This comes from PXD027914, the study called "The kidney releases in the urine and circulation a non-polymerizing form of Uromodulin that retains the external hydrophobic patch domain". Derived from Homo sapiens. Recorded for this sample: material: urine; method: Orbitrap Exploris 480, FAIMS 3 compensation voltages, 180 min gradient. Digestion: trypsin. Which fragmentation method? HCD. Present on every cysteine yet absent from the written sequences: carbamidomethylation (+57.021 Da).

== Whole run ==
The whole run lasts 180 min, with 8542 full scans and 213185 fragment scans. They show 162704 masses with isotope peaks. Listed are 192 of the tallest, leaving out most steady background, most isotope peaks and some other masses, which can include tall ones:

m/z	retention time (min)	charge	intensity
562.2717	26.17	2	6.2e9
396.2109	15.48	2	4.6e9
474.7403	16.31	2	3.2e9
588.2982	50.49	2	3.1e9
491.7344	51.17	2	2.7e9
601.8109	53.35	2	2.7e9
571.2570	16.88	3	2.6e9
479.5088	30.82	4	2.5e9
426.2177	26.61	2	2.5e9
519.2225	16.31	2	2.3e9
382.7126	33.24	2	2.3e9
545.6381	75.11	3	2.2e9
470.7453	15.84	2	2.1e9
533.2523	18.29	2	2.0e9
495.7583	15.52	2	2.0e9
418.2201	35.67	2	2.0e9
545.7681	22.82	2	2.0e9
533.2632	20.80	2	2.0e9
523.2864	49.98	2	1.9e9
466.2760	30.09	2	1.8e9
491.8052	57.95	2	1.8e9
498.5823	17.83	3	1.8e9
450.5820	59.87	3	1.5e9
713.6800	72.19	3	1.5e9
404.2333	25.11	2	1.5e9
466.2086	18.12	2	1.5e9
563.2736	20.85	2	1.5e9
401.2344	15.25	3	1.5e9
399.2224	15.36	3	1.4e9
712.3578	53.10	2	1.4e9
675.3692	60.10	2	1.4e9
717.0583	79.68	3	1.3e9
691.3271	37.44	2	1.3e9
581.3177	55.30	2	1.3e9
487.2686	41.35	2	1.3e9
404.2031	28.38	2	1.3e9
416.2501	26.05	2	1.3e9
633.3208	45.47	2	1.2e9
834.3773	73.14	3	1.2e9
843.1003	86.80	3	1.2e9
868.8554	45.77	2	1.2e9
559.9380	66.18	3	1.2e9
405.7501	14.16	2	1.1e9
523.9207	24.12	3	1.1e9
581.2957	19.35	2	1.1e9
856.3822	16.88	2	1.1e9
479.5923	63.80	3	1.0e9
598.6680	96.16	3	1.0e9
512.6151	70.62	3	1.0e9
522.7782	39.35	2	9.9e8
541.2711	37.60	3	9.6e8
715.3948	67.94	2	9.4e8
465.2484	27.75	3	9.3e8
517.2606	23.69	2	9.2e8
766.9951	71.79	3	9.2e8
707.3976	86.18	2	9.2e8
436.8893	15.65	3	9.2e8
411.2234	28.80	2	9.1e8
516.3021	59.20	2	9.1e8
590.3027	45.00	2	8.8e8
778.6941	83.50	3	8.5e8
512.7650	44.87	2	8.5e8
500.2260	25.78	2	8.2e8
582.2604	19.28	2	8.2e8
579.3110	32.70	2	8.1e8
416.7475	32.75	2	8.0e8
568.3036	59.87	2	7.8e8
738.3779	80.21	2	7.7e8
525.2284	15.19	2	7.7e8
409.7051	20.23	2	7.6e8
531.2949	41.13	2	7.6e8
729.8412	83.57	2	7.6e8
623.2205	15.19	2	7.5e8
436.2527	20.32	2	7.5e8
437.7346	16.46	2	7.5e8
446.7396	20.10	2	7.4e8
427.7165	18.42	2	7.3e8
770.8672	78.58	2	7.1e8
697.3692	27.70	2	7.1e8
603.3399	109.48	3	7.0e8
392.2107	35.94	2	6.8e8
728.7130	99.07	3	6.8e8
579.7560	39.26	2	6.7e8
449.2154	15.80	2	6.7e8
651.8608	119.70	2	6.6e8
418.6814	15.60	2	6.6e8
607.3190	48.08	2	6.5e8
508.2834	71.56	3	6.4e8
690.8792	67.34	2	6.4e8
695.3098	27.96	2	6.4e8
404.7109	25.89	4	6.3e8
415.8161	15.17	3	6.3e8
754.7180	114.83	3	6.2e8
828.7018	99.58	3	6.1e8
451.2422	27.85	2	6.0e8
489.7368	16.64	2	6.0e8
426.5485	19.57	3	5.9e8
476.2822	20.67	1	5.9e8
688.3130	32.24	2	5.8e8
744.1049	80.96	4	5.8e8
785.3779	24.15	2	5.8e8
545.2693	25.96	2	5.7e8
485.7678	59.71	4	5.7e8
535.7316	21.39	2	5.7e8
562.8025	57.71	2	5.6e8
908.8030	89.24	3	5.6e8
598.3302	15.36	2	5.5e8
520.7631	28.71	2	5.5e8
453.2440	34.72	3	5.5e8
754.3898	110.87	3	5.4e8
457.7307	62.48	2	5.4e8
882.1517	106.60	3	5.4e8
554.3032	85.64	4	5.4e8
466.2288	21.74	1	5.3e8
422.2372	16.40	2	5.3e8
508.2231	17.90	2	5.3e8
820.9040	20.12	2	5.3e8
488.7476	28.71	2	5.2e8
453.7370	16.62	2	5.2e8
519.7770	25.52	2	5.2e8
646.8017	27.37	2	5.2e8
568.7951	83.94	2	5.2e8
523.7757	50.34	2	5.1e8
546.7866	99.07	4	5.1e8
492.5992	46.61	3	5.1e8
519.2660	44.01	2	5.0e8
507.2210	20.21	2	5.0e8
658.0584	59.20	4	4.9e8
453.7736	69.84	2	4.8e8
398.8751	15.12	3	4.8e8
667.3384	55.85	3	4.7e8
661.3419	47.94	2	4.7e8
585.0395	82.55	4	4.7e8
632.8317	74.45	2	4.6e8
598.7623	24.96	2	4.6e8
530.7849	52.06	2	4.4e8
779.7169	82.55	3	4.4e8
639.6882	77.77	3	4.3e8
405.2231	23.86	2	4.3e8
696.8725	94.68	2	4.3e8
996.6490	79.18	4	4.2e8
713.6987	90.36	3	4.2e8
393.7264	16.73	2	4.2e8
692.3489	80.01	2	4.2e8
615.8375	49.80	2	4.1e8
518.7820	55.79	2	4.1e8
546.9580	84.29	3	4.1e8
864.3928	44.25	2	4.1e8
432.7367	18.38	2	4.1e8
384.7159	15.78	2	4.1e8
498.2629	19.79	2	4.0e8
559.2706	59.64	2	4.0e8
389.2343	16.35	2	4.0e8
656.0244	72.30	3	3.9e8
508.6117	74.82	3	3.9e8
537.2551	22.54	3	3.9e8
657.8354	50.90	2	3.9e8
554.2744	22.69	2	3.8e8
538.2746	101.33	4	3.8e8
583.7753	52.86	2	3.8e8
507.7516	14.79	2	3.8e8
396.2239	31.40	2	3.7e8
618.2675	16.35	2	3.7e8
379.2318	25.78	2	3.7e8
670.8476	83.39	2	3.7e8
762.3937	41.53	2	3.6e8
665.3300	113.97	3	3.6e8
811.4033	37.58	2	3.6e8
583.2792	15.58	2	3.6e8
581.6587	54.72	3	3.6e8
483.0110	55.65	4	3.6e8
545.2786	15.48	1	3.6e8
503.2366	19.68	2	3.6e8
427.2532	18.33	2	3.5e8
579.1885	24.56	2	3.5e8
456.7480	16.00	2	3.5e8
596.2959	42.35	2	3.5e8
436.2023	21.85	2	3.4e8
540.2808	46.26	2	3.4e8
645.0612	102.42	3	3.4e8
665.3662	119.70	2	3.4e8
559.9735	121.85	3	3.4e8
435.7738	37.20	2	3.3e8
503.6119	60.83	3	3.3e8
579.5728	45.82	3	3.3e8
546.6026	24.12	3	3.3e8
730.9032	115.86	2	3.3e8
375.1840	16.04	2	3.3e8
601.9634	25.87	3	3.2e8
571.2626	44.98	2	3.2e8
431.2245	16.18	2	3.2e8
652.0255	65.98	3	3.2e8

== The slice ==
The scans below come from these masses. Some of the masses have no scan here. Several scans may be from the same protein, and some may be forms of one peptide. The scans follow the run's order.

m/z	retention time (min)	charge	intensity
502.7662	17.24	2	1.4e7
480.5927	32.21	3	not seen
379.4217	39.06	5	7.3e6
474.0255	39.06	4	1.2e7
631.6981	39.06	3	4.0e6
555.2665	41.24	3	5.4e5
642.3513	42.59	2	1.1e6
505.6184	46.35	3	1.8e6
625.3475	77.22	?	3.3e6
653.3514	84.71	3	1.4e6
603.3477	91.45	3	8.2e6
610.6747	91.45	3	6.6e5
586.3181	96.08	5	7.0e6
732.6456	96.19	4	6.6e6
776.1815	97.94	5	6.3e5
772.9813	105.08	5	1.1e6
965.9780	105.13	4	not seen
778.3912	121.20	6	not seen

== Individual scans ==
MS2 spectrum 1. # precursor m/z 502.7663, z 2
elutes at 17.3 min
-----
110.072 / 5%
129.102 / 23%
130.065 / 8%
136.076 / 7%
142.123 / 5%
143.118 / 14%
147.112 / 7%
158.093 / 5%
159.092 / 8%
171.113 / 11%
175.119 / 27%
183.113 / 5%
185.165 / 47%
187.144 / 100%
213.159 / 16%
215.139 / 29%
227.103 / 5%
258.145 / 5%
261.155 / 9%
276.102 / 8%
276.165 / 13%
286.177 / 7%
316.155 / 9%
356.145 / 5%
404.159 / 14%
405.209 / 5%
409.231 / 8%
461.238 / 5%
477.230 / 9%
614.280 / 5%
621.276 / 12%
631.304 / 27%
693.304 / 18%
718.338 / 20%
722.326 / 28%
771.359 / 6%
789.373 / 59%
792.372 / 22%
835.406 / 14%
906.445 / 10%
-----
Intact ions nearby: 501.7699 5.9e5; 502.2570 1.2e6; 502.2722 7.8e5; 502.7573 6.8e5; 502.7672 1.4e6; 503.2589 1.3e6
Fragment matches:
147.112	y(1)
261.155	y(2)
477.230	y(4)
693.304	y(6)
792.372	y(7)
213.159	b(2)
129.102	y(1)-H2O
185.165	a(2)
286.177	internal-VVS
Match: LVVSESENK
How sure: confident
From: FRAS1-related extracellular matrix protein 2 (FREM2, Q5SZK8)

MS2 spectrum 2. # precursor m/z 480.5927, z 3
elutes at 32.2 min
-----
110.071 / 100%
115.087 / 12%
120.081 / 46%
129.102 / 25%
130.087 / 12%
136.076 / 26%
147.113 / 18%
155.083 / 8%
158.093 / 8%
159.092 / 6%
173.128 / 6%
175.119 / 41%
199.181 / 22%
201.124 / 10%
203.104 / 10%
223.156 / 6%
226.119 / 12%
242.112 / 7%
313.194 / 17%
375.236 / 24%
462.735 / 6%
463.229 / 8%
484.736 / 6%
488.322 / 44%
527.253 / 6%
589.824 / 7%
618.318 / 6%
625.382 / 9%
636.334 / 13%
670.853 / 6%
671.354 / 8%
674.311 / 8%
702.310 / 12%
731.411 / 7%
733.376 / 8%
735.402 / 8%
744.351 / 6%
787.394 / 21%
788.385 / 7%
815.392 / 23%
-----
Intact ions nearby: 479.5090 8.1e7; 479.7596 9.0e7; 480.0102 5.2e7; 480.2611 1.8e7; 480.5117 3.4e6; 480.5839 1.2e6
Fragment matches:
175.119	y(1)
375.236	y(3)
488.322	y(4)
625.382	y(5)
313.194	y(5)++
670.853	y(11)++
702.310	b(6)
815.392	b(7)
158.093	y(1)-NH3
242.112	b(4)-NH3++
201.124	a(2)
674.311	a(6)
787.394	a(7)
110.071	immonium H
671.354	y(11)++ iso1
Match: VEDRDSLHISLR
How sure: confident
From: FRAS1-related extracellular matrix protein 2 (FREM2, Q5SZK8)

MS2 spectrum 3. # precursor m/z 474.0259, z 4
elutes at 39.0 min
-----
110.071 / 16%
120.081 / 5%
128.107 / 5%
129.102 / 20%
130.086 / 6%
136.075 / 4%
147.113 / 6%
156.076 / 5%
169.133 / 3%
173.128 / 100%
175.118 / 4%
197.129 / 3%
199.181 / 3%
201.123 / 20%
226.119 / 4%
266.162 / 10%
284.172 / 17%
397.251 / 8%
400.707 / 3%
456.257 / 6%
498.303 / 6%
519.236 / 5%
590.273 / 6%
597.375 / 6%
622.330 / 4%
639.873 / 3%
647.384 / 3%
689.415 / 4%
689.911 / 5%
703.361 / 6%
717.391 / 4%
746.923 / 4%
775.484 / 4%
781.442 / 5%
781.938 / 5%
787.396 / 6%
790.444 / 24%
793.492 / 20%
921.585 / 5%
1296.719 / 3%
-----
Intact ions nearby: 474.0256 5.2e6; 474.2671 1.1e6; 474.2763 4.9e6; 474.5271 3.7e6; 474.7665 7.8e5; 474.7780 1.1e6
Fragment matches:
147.113	y(1)
284.172	y(2)
397.251	y(3)
498.303	y(4)
597.375	y(5)
793.492	y(7)
921.585	y(8)
639.873	y(11)++
689.415	y(12)++
746.923	y(13)++
790.444	y(14)++
201.123	b(2)
1296.719	b(12)
129.102	y(1)-H2O
130.086	y(1)-NH3
266.162	y(2)-H2O
775.484	y(7)-H2O
781.442	y(14)-H2O++
781.938	y(14)-NH3++
173.128	a(2)
169.133	internal-PV-CO
197.129	internal-PV
647.384	internal-PVVTIH
110.071	immonium H
689.911	y(12)++ iso1
Match: ISISDVDNKKPVVTIHK
How sure: confident
From: FRAS1-related extracellular matrix protein 2 (FREM2, Q5SZK8)

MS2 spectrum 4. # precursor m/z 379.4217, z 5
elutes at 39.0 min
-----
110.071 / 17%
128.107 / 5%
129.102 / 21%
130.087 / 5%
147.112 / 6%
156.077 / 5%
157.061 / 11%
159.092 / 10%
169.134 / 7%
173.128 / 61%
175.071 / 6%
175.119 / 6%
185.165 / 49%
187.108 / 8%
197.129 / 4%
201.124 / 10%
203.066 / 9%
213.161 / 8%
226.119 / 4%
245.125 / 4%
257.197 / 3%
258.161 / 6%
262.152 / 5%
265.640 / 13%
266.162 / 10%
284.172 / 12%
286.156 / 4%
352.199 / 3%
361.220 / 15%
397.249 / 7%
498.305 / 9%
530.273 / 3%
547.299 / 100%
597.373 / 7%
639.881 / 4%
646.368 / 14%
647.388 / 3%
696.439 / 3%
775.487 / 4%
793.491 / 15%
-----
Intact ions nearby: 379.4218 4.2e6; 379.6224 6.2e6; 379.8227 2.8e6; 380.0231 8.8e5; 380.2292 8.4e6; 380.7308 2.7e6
Same neutral mass as scan 3, at another charge and at about the same time. The peaks in common include that scan's b(2), y(1), y(2), y(3), y(4), y(5), y(7) and y(11)++.
Fragment matches:
147.112	y(1)
284.172	y(2)
397.249	y(3)
498.305	y(4)
597.373	y(5)
696.439	y(6)
793.491	y(7)
639.881	y(11)++
201.124	b(2)
129.102	y(1)-H2O
130.087	y(1)-NH3
266.162	y(2)-H2O
775.487	y(7)-H2O
173.128	a(2)
352.199	internal-TIH
647.388	internal-PVVTIH
110.071	immonium H
Match: ISISDVDNKKPVVTIHK
How sure: confident
From: FRAS1-related extracellular matrix protein 2 (FREM2, Q5SZK8)

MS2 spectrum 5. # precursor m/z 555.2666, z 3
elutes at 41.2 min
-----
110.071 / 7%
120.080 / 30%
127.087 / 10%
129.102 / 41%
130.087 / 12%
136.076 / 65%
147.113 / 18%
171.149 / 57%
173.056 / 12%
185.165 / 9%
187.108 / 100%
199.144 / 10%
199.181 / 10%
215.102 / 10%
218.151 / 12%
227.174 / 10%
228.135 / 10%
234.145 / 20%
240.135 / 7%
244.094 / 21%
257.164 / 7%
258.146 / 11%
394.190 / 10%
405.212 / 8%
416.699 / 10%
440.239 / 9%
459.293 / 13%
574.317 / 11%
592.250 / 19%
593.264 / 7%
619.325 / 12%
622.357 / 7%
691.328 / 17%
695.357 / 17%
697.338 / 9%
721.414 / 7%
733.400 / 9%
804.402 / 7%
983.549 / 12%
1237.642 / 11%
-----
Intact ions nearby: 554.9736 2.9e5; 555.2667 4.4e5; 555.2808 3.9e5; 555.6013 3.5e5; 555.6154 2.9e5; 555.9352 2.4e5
Fragment matches:
147.113	y(1)
234.145	y(2)
592.250	y(5)
691.328	y(6)
804.402	y(7)
405.212	b(3)
129.102	y(1)-H2O
130.087	y(1)-NH3
394.190	y(7)-NH3++
120.080	immonium F
136.076	immonium Y
Match: FEKEYYLVNEDSK
How sure: confident
From: FRAS1-related extracellular matrix protein 2 (FREM2, Q5SZK8)

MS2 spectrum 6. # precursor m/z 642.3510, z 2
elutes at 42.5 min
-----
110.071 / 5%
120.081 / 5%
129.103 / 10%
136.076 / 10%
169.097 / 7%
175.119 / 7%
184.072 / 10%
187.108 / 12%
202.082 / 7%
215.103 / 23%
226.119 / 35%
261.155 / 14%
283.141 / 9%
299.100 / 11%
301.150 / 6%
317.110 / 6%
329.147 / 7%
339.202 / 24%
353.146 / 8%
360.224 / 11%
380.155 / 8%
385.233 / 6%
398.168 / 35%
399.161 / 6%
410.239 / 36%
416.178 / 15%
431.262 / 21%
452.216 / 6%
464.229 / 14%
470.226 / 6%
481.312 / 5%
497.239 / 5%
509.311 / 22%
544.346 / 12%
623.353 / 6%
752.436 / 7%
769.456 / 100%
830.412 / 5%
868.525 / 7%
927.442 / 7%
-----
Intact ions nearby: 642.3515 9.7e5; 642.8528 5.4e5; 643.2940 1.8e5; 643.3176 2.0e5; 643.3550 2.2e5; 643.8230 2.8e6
Fragment matches:
261.155	y(2)
360.224	y(3)
431.262	y(4)
544.346	y(5)
769.456	y(7)
385.233	y(7)++
868.525	y(8)
215.103	b(2)
329.147	b(3)
416.178	b(4)
129.103	y(1)-H2O
752.436	y(7)-NH3
398.168	b(4)-H2O
497.239	b(5)-H2O
187.108	a(2)
301.150	a(3)
184.072	internal-NS-H2O
202.082	internal-NS
226.119	internal-PQ
299.100	internal-DNS-H2O
317.110	internal-DNS
339.202	internal-PQI
410.239	internal-PQIA
509.311	internal-PQIAV
623.353	internal-PQIAVN
Match: VDNSVPQIAVNK
How sure: confident
From: FRAS1-related extracellular matrix protein 2 (FREM2, Q5SZK8)

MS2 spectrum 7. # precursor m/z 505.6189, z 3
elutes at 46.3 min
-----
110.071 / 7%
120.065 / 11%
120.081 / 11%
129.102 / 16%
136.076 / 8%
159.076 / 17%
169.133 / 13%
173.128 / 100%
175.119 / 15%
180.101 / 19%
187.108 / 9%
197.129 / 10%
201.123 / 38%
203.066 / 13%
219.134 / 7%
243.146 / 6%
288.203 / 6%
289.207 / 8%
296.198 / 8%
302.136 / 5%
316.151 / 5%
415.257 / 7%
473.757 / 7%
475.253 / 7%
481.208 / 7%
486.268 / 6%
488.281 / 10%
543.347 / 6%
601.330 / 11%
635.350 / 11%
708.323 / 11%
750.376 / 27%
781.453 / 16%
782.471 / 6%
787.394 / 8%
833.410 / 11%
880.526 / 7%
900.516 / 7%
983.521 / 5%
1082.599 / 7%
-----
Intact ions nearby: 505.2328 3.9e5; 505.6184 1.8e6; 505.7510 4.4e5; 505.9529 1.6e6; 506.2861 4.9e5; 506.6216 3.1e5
Compared with scan 4, this peptide measures about 378.24 Da lighter. Recurring here: scan 4's b(2). Moved by the same mass: that scan's y(4) to 120.065 (y(1) here), y(5) to 219.134 (y(2) here), y(7) to 415.257 (y(4) here).
Fragment matches:
120.065	y(1)
219.134	y(2)
415.257	y(4)
543.347	y(5)
900.516	y(8)
601.330	y(11)++
201.123	b(2)
296.198	b(3)-H2O
1082.599	b(10)-H2O
173.128	a(2)
302.136	internal-SDV
316.151	internal-ISD
486.268	internal-DNKK
Match: ISISDVDNKKPVVT
How sure: confident
From: FRAS1-related extracellular matrix protein 2 (FREM2, Q5SZK8)

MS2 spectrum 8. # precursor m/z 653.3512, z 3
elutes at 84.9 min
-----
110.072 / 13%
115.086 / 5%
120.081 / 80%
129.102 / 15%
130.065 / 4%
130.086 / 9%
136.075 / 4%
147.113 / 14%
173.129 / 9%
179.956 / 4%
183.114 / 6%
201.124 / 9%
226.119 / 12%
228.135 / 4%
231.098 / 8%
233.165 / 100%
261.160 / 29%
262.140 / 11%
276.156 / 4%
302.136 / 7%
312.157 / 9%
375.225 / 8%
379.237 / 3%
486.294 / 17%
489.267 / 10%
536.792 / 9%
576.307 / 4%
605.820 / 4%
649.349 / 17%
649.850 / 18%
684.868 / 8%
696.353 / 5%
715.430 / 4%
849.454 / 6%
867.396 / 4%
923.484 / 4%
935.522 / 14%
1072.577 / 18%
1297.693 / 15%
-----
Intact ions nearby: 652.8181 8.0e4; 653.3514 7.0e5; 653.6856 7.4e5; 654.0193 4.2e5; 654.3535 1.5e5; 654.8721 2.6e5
Fragment matches:
147.113	y(1)
262.140	y(2)
375.225	y(3)
489.267	y(4)
715.430	y(6)
935.522	y(8)
1072.577	y(9)
536.792	y(9)++
1297.693	y(11)
649.349	y(11)++
684.868	y(12)++
849.454	y(15)++
261.160	b(2)
129.102	y(1)-H2O
130.086	y(1)-NH3
233.165	a(2)
173.129	internal-VT-CO
183.114	internal-VT-H2O
201.124	internal-VT
226.119	internal-PQ
228.135	internal-LN
231.098	internal-TE
302.136	internal-TEA
110.072	immonium H
120.081	immonium F
136.075	immonium Y
649.850	y(11)++ iso1
Match: FIVTEAPQHGYLLNLDK
How sure: confident
From: FRAS1-related extracellular matrix protein 2 (FREM2, Q5SZK8)

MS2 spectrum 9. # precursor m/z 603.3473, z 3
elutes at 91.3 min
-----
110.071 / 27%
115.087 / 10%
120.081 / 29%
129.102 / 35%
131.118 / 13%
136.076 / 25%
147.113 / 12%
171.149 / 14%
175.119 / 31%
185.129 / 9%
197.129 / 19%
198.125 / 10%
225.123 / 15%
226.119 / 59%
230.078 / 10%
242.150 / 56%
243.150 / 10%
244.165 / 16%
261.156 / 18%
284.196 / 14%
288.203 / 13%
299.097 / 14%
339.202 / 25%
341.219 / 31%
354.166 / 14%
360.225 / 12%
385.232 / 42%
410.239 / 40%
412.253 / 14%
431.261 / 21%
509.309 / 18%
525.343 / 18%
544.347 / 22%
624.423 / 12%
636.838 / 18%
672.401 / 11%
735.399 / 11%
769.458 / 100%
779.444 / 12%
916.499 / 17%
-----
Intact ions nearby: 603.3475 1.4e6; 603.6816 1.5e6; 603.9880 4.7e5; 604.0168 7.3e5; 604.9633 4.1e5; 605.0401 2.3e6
Against scan 6, this peptide measures about 524.33 Da heavier. The peaks in common include that scan's y(2), y(3), y(4), y(5), y(7) and y(7)++.
Fragment matches:
147.113	y(1)
261.156	y(2)
360.225	y(3)
431.261	y(4)
544.347	y(5)
672.401	y(6)
769.458	y(7)
385.232	y(7)++
242.150	b(2)
341.219	b(3)
525.343	b(5)
129.102	y(1)-H2O
225.123	b(2)-NH3
284.196	internal-VLA
339.202	internal-PQI
410.239	internal-PQIA
412.253	internal-QVLA
509.309	internal-PQIAV
Match: IQVLAVDNSVPQIAVNK
How sure: confident
From: FRAS1-related extracellular matrix protein 2 (FREM2, Q5SZK8)

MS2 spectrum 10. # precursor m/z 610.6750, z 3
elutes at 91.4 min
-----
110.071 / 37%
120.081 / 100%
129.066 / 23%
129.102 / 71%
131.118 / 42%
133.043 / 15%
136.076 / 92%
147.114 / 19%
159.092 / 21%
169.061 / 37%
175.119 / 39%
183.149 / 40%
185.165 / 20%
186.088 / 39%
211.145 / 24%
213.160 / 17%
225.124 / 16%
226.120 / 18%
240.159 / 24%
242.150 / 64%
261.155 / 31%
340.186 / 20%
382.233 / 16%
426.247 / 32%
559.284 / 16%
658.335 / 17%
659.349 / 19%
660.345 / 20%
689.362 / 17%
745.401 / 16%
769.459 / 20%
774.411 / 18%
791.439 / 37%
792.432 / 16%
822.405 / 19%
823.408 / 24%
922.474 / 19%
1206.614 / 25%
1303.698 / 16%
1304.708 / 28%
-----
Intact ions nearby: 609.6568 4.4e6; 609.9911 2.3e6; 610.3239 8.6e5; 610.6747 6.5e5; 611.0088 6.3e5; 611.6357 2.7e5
Fragment matches:
147.114	y(1)
261.155	y(2)
769.459	y(7)
1206.614	y(11)
745.401	y(14)++
242.150	b(2)
129.102	y(1)-H2O
426.247	y(8)-NH3++
225.124	b(2)-NH3
Match: IQVLAVDNSVPQIAVNK, carrying a sodium ion in place of a proton (+21.982 Da) at an undetermined site
How sure: tentative
From: FRAS1-related extracellular matrix protein 2 (FREM2, Q5SZK8), if the peptide is right

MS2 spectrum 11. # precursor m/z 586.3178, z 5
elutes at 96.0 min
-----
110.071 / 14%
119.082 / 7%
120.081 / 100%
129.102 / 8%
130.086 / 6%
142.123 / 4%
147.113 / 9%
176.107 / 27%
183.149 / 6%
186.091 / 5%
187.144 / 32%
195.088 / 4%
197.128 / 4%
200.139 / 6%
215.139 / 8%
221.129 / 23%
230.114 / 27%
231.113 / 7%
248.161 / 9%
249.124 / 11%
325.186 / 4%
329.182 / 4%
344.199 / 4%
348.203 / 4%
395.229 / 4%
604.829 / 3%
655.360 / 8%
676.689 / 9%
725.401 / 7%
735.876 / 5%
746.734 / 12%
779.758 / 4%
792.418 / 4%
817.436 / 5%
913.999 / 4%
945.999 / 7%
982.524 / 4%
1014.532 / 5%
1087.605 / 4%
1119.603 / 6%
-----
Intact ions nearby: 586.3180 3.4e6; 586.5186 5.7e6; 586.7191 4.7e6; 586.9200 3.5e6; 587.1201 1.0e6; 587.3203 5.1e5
Fragment matches:
147.113	y(1)
248.161	y(2)
395.229	y(3)
604.829	y(10)++
735.876	y(12)++
792.418	y(13)++
945.999	y(16)++
1014.532	y(17)++
676.689	y(17)+++
1119.603	y(19)++
746.734	y(19)+++
779.758	y(20)+++
249.124	b(2)
129.102	y(1)-H2O
130.086	y(1)-NH3
913.999	y(16)-CH4SO++
982.524	y(17)-CH4SO++
1087.605	y(19)-CH4SO++
231.113	b(2)-H2O
344.199	b(3)-H2O
221.129	a(2)
187.144	internal-TI-CO
195.088	internal-HG
197.128	internal-VP
215.139	internal-TI
230.114	internal-TQ
325.186	internal-QVP
329.182	internal-TQV
348.203	internal-PIH
110.071	immonium H
120.081	immonium F
Match: FTITQVPIHGHLLFN[+0.9840]NTRPVM[+15.9949]VFTK
How sure: leaning
Competing matches: FTITQVPIHGHLLFNN[+0.9840]TRPVM[+15.9949]VFTK [doubtful]; FTITQVPIHGHLLFN[+0.9840]NTRP[+15.9949]VMVFTK [doubtful]
From: FRAS1-related extracellular matrix protein 2 (FREM2, Q5SZK8)

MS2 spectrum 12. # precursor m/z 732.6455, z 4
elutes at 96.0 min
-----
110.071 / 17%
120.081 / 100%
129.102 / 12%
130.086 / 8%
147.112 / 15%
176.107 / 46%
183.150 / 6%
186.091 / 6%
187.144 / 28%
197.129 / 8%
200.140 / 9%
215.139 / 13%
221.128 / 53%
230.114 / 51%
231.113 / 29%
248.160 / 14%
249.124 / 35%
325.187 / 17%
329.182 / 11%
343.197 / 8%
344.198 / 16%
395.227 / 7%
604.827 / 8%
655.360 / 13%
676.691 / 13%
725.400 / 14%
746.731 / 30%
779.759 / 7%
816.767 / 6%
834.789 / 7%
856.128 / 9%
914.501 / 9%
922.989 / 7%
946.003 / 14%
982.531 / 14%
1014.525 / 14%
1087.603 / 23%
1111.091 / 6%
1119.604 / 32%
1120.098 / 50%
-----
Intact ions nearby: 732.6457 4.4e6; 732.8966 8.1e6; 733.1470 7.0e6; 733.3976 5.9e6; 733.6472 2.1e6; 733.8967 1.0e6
Fragment matches:
147.112	y(1)
248.160	y(2)
395.227	y(3)
604.827	y(10)++
946.003	y(16)++
1014.525	y(17)++
676.691	y(17)+++
1119.604	y(19)++
746.731	y(19)+++
779.759	y(20)+++
856.128	y(22)+++
249.124	b(2)
129.102	y(1)-H2O
130.086	y(1)-NH3
982.531	y(17)-CH4SO++
1087.603	y(19)-CH4SO++
1111.091	y(19)-NH3++
231.113	b(2)-H2O
344.198	b(3)-H2O
221.128	a(2)
187.144	internal-TI-CO
197.129	internal-VP
215.139	internal-TI
230.114	internal-TQ
325.187	internal-QVP
329.182	internal-TQV
343.197	internal-ITQ
110.071	immonium H
120.081	immonium F
1120.098	y(19)++ iso1
Match: FTITQVPIHGHLLFN[+0.9840]NTRPVM[+15.9949]VFTK
How sure: leaning
Competing matches: FTITQVPIHGHLLFNN[+0.9840]TRPVM[+15.9949]VFTK [doubtful]
From: FRAS1-related extracellular matrix protein 2 (FREM2, Q5SZK8), if the peptide is right

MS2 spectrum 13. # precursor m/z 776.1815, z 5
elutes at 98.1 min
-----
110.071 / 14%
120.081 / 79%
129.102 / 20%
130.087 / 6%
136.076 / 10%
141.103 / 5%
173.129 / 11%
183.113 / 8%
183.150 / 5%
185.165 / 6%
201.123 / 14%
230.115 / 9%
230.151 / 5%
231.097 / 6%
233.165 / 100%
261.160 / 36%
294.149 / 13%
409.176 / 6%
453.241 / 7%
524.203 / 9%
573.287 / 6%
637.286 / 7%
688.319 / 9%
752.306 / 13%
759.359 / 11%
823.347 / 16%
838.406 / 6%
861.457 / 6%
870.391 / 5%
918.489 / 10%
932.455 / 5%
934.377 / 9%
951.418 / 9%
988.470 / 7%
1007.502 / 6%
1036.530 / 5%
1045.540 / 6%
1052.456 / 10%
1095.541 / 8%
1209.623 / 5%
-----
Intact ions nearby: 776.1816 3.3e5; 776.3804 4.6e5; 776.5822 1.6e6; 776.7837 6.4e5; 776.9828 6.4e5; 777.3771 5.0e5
Fragment matches:
294.149	y(2)
409.176	y(3)
524.203	y(4)
637.286	y(5)
752.306	y(6)
823.347	y(7)
951.418	y(8)
1052.456	y(9)
261.160	b(2)
129.102	y(1)-H2O
130.087	y(1)-NH3
230.151	y(2)-CH4SO
573.287	y(5)-CH4SO
688.319	y(6)-CH4SO
934.377	y(8)-NH3
233.165	a(2)
173.129	internal-VT-CO
183.113	internal-VT-H2O
201.123	internal-VT
230.115	internal-TQ
231.097	internal-TE
110.071	immonium H
120.081	immonium F
136.076	immonium Y
Match: FIVTEAPQHGYLLN[+0.9840]LDKGNHSITQFTQADIDDM[+15.9949]K
How sure: doubtful
Competing matches: FIVTEAPQHGYLLNLDKGN[+0.9840]HSITQFTQADIDDM[+15.9949]K [doubtful]; FIVTEAPQ[+0.9840]HGYLLNLDKGNHSITQFTQADIDDM[+15.9949]K [doubtful]; FIVTEAPQHGYLLNLDKGNHSITQ[+0.9840]FTQADIDDM[+15.9949]K [doubtful]
From: FRAS1-related extracellular matrix protein 2 (FREM2, Q5SZK8)

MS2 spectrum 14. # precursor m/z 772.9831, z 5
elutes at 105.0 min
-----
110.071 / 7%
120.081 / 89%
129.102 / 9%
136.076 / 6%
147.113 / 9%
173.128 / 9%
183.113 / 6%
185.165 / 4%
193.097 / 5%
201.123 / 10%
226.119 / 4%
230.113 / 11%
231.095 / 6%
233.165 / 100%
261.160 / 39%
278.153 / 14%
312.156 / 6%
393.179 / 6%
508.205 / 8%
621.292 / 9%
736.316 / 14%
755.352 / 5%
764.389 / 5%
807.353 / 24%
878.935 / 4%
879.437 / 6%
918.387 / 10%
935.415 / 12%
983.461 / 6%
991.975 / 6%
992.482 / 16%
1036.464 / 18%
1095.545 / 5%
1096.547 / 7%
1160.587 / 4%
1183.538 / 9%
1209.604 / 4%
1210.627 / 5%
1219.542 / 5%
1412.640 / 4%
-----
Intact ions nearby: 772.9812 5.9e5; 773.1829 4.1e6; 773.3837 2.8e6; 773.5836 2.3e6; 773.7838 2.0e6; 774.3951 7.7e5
Fragment matches:
147.113	y(1)
278.153	y(2)
393.179	y(3)
508.205	y(4)
621.292	y(5)
736.316	y(6)
807.353	y(7)
935.415	y(8)
1036.464	y(9)
1183.538	y(10)
1412.640	y(12)
992.482	y(26)+++
261.160	b(2)
129.102	y(1)-H2O
918.387	y(8)-NH3
233.165	a(2)
173.128	internal-VT-CO
183.113	internal-VT-H2O
201.123	internal-VT
226.119	internal-PQ
230.113	internal-TQ
110.071	immonium H
120.081	immonium F
136.076	immonium Y
Match: FIVTEAPQHGYLLN[+0.9840]LDKGNHSITQFTQADIDDMK
How sure: doubtful
Competing matches: FIVTEAPQHGYLLNLDKGN[+0.9840]HSITQFTQADIDDMK [doubtful]; FIVTEAPQHGYLLNLDKGNHSITQFTQADIDDMK picked at isotope +1 [doubtful]; FIVTEAPQ[+0.9840]HGYLLNLDKGNHSITQFTQADIDDMK [doubtful]
From: FRAS1-related extracellular matrix protein 2 (FREM2, Q5SZK8)

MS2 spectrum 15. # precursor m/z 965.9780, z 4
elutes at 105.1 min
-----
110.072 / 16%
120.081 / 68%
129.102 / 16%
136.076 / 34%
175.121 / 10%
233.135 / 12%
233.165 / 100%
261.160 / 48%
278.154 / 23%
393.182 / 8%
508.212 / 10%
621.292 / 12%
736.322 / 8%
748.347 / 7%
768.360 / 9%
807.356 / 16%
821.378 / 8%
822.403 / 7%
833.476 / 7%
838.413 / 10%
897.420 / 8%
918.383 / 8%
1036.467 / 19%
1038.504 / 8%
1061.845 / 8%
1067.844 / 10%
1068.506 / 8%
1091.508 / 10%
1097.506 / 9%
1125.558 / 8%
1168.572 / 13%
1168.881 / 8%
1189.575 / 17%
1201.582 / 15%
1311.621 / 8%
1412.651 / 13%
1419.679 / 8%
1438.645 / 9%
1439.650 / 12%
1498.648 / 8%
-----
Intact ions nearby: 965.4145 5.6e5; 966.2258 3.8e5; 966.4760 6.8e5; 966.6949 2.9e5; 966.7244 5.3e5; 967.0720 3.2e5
Fragment matches:
278.154	y(2)
393.182	y(3)
508.212	y(4)
621.292	y(5)
736.322	y(6)
807.356	y(7)
1036.467	y(9)
1412.651	y(12)
261.160	b(2)
129.102	y(1)-H2O
918.383	y(8)-NH3
233.165	a(2)
110.072	immonium H
120.081	immonium F
136.076	immonium Y
Match: FIVTEAPQHGYLLNLDKGNHSITQFTQADIDDMK picked at isotope +1
How sure: tentative
Competing matches: FIVTEAPQHGYLLNLDKGN[+0.9840]HSITQFTQADIDDMK [doubtful]; FIVTEAPQHGYLLN[+0.9840]LDKGNHSITQFTQADIDDMK [doubtful]
From: FRAS1-related extracellular matrix protein 2 (FREM2, Q5SZK8)

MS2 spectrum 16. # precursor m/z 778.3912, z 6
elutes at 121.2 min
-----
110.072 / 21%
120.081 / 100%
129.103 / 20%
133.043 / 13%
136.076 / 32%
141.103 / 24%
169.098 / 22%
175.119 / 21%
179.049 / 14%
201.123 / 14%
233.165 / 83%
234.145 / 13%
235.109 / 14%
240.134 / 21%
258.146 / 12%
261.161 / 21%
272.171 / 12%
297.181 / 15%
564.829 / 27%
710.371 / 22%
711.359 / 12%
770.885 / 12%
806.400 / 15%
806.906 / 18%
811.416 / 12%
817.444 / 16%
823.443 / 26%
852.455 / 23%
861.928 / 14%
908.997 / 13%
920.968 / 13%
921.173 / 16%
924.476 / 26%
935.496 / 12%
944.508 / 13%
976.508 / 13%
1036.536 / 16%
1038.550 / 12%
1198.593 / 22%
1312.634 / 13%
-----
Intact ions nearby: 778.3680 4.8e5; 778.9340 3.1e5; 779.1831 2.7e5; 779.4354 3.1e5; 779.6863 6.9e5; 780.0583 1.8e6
Fragment matches:
175.119	y(1)
710.371	y(5)
823.443	y(6)
1312.634	y(10)
770.885	y(12)++
806.400	y(13)++
920.968	y(15)++
261.161	b(2)
861.928	y(14)-NH3++
233.165	a(2)
141.103	internal-AP-CO
169.098	internal-AP
201.123	internal-VT
110.072	immonium H
120.081	immonium F
133.043	immonium C(cam)
136.076	immonium Y
806.906	y(13)++ iso1
Match: FIVTEAPQHGYLLN[+0.9840]LDKGNHSITQFTQADIDDMKICYVLR
How sure: doubtful
Competing matches: FIVTEAPQHGYLLNLDKGN[+0.9840]HSITQFTQADIDDMKICYVLR [doubtful]; FIVTEAPQHGYLLNLDKGNHSITQFTQ[+0.9840]ADIDDMKICYVLR [doubtful]; FIVTEAPQ[+0.9840]HGYLLNLDKGNHSITQFTQADIDDMKICYVLR [doubtful]
From: FRAS1-related extracellular matrix protein 2 (FREM2, Q5SZK8), if the peptide is right

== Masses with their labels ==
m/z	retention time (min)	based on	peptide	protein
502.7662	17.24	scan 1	LVVSESENK	FREM2
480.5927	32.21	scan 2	VEDRDSLHISLR	FREM2
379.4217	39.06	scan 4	ISISDVDNKKPVVTIHK	FREM2
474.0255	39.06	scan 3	ISISDVDNKKPVVTIHK	FREM2
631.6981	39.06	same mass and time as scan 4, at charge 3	ISISDVDNKKPVVTIHK	FREM2
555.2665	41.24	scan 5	FEKEYYLVNEDSK	FREM2
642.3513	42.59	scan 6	VDNSVPQIAVNK	FREM2
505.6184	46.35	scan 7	ISISDVDNKKPVVT	FREM2
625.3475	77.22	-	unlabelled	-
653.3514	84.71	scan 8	FIVTEAPQHGYLLNLDK	FREM2
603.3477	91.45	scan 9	IQVLAVDNSVPQIAVNK	FREM2
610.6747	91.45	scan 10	IQVLAVDNSVPQIAVNK, carrying a sodium ion in place of a proton (+21.982 Da) at an undetermined site (only a guess)	FREM2, if the peptide is right
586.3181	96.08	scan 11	FTITQVPIHGHLLFN[+0.9840]NTRPVM[+15.9949]VFTK (site uncertain)	FREM2
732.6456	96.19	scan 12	FTITQVPIHGHLLFN[+0.9840]NTRPVM[+15.9949]VFTK (uncertain)	FREM2, if the peptide is right
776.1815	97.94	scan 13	FIVTEAPQHGYLLN[+0.9840]LDKGNHSITQFTQADIDDM[+15.9949]K (uncertain)	FREM2
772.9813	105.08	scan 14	FIVTEAPQHGYLLN[+0.9840]LDKGNHSITQFTQADIDDMK (uncertain)	FREM2
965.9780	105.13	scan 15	FIVTEAPQHGYLLNLDKGNHSITQFTQADIDDMK picked at isotope +1 (uncertain)	FREM2
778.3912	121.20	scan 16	FIVTEAPQHGYLLN[+0.9840]LDKGNHSITQFTQADIDDMKICYVLR (only a guess)	FREM2, if the peptide is right

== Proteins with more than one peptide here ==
- Scans 1, 2, 3, 4, 5, 6, 7, 8, 9, 11, 13, 14 and 15: 10 peptides of FRAS1-related extracellular matrix protein 2 (FREM2, Q5SZK8). These scans cover residues 1524-1549, 1570-1594, 1646-1662, 1686-1731 and 1773-1785 of its 3169 residues. Scans 10, 12 and 16 may belong here too.